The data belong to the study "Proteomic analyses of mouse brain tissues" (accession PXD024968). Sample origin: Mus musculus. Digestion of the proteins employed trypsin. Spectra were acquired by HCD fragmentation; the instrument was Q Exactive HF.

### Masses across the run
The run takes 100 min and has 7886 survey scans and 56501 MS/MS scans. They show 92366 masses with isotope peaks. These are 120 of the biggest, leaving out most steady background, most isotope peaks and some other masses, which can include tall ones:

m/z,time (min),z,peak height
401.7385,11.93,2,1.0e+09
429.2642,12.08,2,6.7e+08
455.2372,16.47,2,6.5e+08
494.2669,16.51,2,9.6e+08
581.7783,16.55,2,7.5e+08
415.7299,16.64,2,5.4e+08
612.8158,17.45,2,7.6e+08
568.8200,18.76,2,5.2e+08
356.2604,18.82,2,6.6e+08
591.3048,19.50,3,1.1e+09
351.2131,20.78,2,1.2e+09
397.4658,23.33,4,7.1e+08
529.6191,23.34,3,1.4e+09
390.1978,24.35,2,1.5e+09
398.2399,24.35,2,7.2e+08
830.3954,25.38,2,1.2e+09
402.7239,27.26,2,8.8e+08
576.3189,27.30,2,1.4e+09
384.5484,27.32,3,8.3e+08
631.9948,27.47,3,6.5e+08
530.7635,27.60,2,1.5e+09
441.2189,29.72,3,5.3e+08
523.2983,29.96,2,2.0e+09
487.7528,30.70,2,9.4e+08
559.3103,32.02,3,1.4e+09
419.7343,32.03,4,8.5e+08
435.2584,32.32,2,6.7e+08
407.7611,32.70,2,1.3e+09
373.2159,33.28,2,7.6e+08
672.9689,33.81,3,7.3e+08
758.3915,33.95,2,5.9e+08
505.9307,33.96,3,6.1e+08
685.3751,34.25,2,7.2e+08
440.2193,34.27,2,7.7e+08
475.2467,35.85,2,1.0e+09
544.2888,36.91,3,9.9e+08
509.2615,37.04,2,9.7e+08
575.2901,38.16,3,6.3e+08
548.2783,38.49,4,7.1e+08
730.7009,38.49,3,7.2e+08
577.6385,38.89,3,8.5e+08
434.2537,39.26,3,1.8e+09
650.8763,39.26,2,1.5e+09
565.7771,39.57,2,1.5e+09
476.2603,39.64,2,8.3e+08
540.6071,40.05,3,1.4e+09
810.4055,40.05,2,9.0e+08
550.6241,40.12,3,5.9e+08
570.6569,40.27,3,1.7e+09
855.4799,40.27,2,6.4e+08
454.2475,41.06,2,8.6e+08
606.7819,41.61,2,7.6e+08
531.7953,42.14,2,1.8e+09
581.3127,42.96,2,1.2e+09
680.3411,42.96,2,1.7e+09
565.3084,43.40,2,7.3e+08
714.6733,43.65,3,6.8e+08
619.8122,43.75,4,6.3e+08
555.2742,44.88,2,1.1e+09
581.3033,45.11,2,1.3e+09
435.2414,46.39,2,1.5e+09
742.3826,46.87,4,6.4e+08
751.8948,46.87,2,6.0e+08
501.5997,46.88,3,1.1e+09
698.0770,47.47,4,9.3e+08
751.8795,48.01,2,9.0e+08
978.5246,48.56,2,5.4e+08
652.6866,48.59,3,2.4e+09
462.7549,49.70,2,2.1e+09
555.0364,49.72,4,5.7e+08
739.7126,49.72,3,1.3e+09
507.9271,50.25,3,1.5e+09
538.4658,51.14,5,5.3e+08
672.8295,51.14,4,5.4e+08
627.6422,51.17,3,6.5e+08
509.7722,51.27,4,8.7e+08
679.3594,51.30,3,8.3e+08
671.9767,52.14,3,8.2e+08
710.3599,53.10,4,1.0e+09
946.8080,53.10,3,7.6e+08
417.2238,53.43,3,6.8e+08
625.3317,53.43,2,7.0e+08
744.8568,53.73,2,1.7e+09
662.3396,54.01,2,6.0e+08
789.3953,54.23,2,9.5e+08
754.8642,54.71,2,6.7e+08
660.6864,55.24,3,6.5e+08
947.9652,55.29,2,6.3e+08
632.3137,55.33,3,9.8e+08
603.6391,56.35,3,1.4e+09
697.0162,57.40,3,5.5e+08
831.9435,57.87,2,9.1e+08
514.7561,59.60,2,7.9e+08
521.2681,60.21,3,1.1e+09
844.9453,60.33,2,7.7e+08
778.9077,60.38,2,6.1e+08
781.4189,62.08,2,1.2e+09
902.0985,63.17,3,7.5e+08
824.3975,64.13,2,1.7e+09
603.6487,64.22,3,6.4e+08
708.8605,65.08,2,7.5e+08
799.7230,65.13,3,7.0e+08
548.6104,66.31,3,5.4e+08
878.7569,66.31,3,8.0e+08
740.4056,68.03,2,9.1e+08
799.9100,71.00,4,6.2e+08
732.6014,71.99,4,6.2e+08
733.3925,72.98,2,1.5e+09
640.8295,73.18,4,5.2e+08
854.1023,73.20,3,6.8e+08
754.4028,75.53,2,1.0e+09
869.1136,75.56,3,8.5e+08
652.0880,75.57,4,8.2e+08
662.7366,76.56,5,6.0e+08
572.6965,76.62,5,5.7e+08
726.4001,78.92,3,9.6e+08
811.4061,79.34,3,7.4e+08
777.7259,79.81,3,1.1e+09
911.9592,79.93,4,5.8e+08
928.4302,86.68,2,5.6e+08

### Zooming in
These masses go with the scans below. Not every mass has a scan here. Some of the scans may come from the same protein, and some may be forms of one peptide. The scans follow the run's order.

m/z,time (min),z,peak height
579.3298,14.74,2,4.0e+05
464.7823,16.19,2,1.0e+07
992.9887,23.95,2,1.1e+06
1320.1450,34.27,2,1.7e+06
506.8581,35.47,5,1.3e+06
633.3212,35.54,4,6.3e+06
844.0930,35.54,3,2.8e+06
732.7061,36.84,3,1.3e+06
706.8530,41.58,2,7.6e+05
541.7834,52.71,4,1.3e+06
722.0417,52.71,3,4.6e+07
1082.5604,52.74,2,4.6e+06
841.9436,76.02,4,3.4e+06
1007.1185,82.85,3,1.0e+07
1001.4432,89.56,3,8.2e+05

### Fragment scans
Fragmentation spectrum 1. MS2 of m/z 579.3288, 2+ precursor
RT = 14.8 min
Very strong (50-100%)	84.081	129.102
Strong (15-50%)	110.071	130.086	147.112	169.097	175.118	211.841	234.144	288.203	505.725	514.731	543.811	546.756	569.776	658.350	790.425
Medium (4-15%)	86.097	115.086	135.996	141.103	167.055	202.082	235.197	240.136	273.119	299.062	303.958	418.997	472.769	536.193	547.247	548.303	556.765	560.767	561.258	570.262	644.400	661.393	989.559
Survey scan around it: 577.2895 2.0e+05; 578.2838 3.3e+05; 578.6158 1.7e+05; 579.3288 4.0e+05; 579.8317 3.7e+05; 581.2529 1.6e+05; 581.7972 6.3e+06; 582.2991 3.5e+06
Leading candidate: APAKELGASVSK (prob. 99%)
Source protein: Junctophilin-1 (Jph1, Q9ET80)
Annotated peaks: {"y1-H2O": 129.102, "imm(K-NH3)": 84.081, "y1": 147.112, "b2": 169.097, "y1-NH3": 130.086, "y2": 234.144, "y11++": 543.811, "y8": 790.425, "a2": 141.103, "imm(L/I)": 86.097, "y10": 989.559, "y6": 548.303, "y7": 661.393, "b3": 240.136}

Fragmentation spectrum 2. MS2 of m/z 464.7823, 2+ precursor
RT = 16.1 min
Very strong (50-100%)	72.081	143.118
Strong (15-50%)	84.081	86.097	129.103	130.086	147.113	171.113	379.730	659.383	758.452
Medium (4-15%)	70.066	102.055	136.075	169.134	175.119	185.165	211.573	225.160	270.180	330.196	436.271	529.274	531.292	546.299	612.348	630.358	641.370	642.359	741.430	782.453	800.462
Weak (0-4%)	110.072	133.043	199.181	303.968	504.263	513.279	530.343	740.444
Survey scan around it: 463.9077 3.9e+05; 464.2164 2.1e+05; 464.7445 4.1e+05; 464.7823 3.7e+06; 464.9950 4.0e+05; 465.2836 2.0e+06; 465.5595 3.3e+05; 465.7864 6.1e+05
Leading candidate: GLVLRNEK (prob. 99%)
Source protein: ATP-dependent 6-phosphofructokinase, muscle type (Pfkm, P47857) (or a close relative)
Annotated peaks: {"a2": 143.118, "imm(V)": 72.081, "b2": 171.113, "y5": 659.383, "y6++": 379.730, "imm(K-NH3)": 84.081, "imm(L/I)": 86.097, "y6": 758.452, "y1-H2O": 129.103, "y1": 147.113, "y1-NH3": 130.086, "b3": 270.180, "y4": 546.299, "imm(E)": 102.055, "y5-NH3": 642.359, "b7": 782.453, "y6-NH3": 741.430, "y5++": 330.196, "y5-H2O": 641.370, "y4-NH3": 529.274, "y7++": 436.271, "internal LRNE": 513.279, "y6-H2O": 740.444}

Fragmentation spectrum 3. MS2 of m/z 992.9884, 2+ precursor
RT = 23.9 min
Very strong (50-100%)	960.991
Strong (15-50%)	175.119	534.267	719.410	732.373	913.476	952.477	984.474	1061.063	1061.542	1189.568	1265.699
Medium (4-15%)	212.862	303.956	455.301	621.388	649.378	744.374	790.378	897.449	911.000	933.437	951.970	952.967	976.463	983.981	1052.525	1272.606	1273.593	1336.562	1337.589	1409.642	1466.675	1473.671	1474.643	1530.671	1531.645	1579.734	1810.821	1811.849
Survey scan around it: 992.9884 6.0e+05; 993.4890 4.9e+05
Leading candidate: KNVLGHM[+15.9949]QQGGSPTPFDR (prob. 90%)
Source protein: ATP-dependent 6-phosphofructokinase, muscle type (Pfkm, P47857)
Annotated peaks: {"p-CH4SO++": 960.991, "y1": 175.119, "p-NH3++": 984.474, "y4": 534.267, "y11": 1189.568, "y6": 732.373, "y14-CH4SO": 1466.675, "y9": 933.437, "b17": 1810.821, "b6": 649.378, "y14": 1530.671, "y13": 1473.671, "b4": 455.301, "p-H2O++": 983.981, "a6": 621.388, "b9": 1052.525}

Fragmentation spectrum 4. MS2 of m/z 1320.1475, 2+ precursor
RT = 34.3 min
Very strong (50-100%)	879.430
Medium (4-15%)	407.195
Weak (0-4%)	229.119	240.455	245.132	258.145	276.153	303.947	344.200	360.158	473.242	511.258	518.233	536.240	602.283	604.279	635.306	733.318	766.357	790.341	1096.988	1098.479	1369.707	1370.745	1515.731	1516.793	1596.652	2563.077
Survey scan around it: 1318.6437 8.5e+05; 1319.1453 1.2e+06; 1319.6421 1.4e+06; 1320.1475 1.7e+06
Leading candidate: not identified

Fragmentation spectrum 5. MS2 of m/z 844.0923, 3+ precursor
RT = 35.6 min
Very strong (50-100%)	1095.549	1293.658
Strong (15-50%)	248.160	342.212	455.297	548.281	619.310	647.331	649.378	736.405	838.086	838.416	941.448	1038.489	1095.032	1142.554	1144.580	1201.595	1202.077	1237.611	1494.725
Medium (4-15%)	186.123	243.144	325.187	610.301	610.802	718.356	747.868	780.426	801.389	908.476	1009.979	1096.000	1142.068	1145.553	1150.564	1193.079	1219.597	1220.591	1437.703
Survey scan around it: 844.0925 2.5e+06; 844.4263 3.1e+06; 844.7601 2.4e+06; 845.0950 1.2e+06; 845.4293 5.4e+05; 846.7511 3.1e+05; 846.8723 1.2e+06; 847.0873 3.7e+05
Leading candidate: KNVLGHMQQGGSPTPFDRNFATK (prob. 99%)
Source protein: ATP-dependent 6-phosphofructokinase, muscle type (Pfkm, P47857)
Annotated peaks: {"y9": 1095.549, "y11": 1293.658, "y19++": 1038.489, "y9++": 548.281, "b12": 1237.611, "p-NH3+++": 838.416, "y11++": 647.331, "y20++": 1095.032, "y2": 248.160, "y6": 736.405, "y22++": 1201.595, "b3": 342.212, "b4": 455.297, "y21++": 1144.580, "b6": 649.378, "b12++": 619.310, "p-H2O+++": 838.086, "y17++": 941.448, "y14": 1494.725, "b7": 780.426, "b21++": 1142.068, "y18++": 1009.979, "b8": 908.476, "y22+++": 801.389, "b14++": 718.356, "y22-NH3++": 1193.079, "b2": 243.144, "y13": 1437.703, "b12-NH3++": 610.802, "b12-NH3": 1220.591, "b11": 1150.564, "y14++": 747.868, "b12-H2O": 1219.597, "b6++": 325.187, "b12-H2O++": 610.301}

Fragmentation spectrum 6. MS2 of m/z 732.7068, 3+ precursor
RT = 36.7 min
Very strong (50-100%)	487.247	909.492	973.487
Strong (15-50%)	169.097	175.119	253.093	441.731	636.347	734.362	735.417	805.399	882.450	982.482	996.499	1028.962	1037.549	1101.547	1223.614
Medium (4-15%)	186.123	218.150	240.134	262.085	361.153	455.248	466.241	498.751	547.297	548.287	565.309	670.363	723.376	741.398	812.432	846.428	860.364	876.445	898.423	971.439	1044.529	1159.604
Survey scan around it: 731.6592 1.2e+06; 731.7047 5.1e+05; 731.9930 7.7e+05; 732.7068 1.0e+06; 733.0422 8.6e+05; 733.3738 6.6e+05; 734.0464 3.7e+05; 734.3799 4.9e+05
Leading candidate: GGLHTVAVM[+15.9949]NVGAPAAGM[+15.9949]NAAVR (prob. 99%)
Source protein: ATP-dependent 6-phosphofructokinase, muscle type (Pfkm, P47857)
Annotated peaks: {"y10": 973.487, "y10-CH4SO": 909.492, "y10++": 487.247, "y12": 1101.547, "b8": 735.417, "y12-CH4SO": 1037.549, "y8": 805.399, "y7": 734.362, "b9": 882.450, "b10": 996.499, "b7": 636.347, "b13": 1223.614, "internal AP": 169.097, "y1": 175.119, "b9++": 441.731, "internal M[+15.9949]N": 262.085, "y8-CH4SO": 741.398, "y7-CH4SO": 670.363, "y9": 876.445, "b10++": 498.751, "b6": 565.309, "internal APA": 240.134, "b11++": 548.287, "internal VM[+15.9949]N": 361.153, "y10-CH4SO++": 455.248, "b6-H2O": 547.297, "y11": 1044.529, "b5": 466.241}

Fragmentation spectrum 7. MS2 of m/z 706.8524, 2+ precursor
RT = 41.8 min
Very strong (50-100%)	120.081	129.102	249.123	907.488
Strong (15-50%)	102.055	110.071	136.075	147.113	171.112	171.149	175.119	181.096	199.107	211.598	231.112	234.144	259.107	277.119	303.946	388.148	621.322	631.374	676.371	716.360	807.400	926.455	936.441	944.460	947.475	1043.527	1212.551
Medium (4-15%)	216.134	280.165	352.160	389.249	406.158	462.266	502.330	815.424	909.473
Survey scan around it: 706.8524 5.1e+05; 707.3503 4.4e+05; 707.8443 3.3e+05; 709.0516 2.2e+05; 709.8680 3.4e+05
Leading candidate: no peptide assigned

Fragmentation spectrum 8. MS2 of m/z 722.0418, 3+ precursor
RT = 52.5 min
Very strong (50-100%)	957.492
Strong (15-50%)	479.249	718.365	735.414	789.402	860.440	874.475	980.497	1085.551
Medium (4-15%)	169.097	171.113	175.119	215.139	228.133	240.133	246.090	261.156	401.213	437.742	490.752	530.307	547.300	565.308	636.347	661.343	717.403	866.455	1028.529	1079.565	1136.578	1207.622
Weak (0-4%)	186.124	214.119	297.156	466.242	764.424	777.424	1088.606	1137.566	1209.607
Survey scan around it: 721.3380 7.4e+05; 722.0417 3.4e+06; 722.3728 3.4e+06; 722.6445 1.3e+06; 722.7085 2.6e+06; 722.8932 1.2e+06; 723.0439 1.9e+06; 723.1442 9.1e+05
Compared with scan 6, the neutral mass is about 32.00 Da lighter. Shared peaks include that scan's b5, b6, b7, b8 and y1.
Leading candidate: GGLHTVAVMNVGAPAAGMNAAVR (prob. 99%)
Source protein: ATP-dependent 6-phosphofructokinase, muscle type (Pfkm, P47857)
Annotated peaks: {"y10": 957.492, "y8": 789.402, "y7": 718.365, "y10++": 479.249, "y12": 1085.551, "b10": 980.497, "b8": 735.414, "y9": 860.440, "b9": 866.455, "b13": 1207.622, "internal AP": 169.097, "b7": 636.347, "internal MN": 246.090, "internal APA": 240.133, "y1": 175.119, "b12": 1136.578, "y5": 530.307, "y6": 661.343, "b10++": 490.752, "b6": 565.308, "y11": 1028.529, "b11": 1079.565, "internal GL": 171.113, "b8-H2O": 717.403, "b6-H2O": 547.300, "b3": 228.133, "internal NV-CO": 186.124, "internal GAPA": 297.156, "b5": 466.242, "internal NV": 214.119}

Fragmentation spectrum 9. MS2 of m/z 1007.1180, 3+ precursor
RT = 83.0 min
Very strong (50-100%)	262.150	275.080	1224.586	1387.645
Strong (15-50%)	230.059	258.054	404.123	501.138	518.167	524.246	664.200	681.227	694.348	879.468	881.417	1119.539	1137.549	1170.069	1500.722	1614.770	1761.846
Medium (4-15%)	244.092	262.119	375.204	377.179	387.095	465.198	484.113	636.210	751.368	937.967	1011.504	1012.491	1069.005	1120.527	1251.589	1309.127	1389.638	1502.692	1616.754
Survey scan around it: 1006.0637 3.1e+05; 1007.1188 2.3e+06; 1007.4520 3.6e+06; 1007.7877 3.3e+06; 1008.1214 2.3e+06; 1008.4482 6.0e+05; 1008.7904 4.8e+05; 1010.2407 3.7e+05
Leading candidate: C[+57.0215]NENYTTDFIFNLYSEEGKGIFDSR (prob. 99%)
Source protein: ATP-dependent 6-phosphofructokinase, muscle type (Pfkm, P47857)
Annotated peaks: {"y2": 262.150, "y12": 1387.645, "b2": 275.080, "y11": 1224.586, "y6": 694.348, "b3": 404.123, "y15": 1761.846, "y8": 879.468, "y14": 1614.770, "y20++": 1170.069, "y4": 524.246, "y15++": 881.417, "b2-NH3": 258.054, "b5-NH3": 664.200, "y13": 1500.722, "b4": 518.167, "y19++": 1119.539, "b4-NH3": 501.138, "y10": 1137.549, "b5": 681.227, "b3-NH3": 387.095, "y17++": 1011.504, "y10-NH3": 1120.527, "y16++": 937.967, "internal NE": 244.092, "y18++": 1069.005, "y3": 377.179, "internal FN": 262.119, "y21++": 1251.589, "internal IFN": 375.204, "internal TTDF": 465.198}

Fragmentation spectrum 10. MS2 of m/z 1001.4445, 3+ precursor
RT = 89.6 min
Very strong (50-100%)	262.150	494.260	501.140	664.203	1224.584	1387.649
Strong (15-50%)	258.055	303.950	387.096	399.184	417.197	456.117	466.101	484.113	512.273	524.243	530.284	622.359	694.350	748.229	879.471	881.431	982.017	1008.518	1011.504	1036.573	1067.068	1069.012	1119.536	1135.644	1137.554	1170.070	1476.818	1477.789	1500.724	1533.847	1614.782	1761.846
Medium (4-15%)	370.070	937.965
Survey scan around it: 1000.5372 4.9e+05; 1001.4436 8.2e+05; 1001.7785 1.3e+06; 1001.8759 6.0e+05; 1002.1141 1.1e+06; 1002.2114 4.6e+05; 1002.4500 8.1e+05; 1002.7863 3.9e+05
Relative to scan 9, this peptide measures about 17.02 Da lighter. Recurring here: scan 9's y14, y15, y15++, y16++, y17++, y18++, y19++ and y20++. Shifted by that mass: scan 9's b2 to 258.055, b3 to 387.096, b4 to 501.140, b5 to 664.203.
Leading candidate: C[+57.0215]N[-17.0265]ENYTTDFIFNLYSEEGKGIFDSR (prob. 75%)
Source protein: ATP-dependent 6-phosphofructokinase, muscle type (Pfkm, P47857), if the peptide is right
Annotated peaks: {"y2": 262.150, "b5": 664.203, "y12": 1387.649, "y11": 1224.584, "b4": 501.140, "y6": 694.350, "b4-NH3": 484.113, "y15++": 881.431, "b3": 387.096, "y8": 879.471, "y15": 1761.846, "y20++": 1170.070, "y13": 1500.724, "y14": 1614.782, "y4": 524.243, "y9": 1008.518, "y19++": 1119.536, "b6-NH3": 748.229, "y18++": 1069.012, "y17++": 1011.504, "b2": 258.055, "y10": 1137.554, "b3-NH3": 370.070, "y16++": 937.965}

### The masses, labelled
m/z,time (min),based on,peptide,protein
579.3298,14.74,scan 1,APAKELGASVSK,Jph1
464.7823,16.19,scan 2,GLVLRNEK,Pfkm (or a close relative)
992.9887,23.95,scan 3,KNVLGHM[+15.9949]QQGGSPTPFDR,Pfkm
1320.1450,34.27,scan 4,unknown,-
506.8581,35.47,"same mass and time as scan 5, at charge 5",KNVLGHMQQGGSPTPFDRNFATK,Pfkm
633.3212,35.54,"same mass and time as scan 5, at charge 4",KNVLGHMQQGGSPTPFDRNFATK,Pfkm
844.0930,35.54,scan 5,KNVLGHMQQGGSPTPFDRNFATK,Pfkm
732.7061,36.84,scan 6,GGLHTVAVM[+15.9949]NVGAPAAGM[+15.9949]NAAVR,Pfkm
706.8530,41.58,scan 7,unknown,-
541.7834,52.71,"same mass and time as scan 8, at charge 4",GGLHTVAVMNVGAPAAGMNAAVR,Pfkm
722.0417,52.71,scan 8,GGLHTVAVMNVGAPAAGMNAAVR,Pfkm
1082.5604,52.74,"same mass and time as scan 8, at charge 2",GGLHTVAVMNVGAPAAGMNAAVR,Pfkm
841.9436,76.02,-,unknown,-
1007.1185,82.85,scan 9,C[+57.0215]NENYTTDFIFNLYSEEGKGIFDSR,Pfkm
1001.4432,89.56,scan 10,C[+57.0215]N[-17.0265]ENYTTDFIFNLYSEEGKGIFDSR (uncertain),"Pfkm, if the peptide is right"

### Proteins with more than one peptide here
- Scans 2, 3, 5, 6, 8 and 9: 5 peptides of ATP-dependent 6-phosphofructokinase, muscle type (Pfkm, P47857). These scans cover residues 398-420 and 623-678 of its 780 residues. 1 of the peptides could also come from a close relative. Scan 10 may belong here too.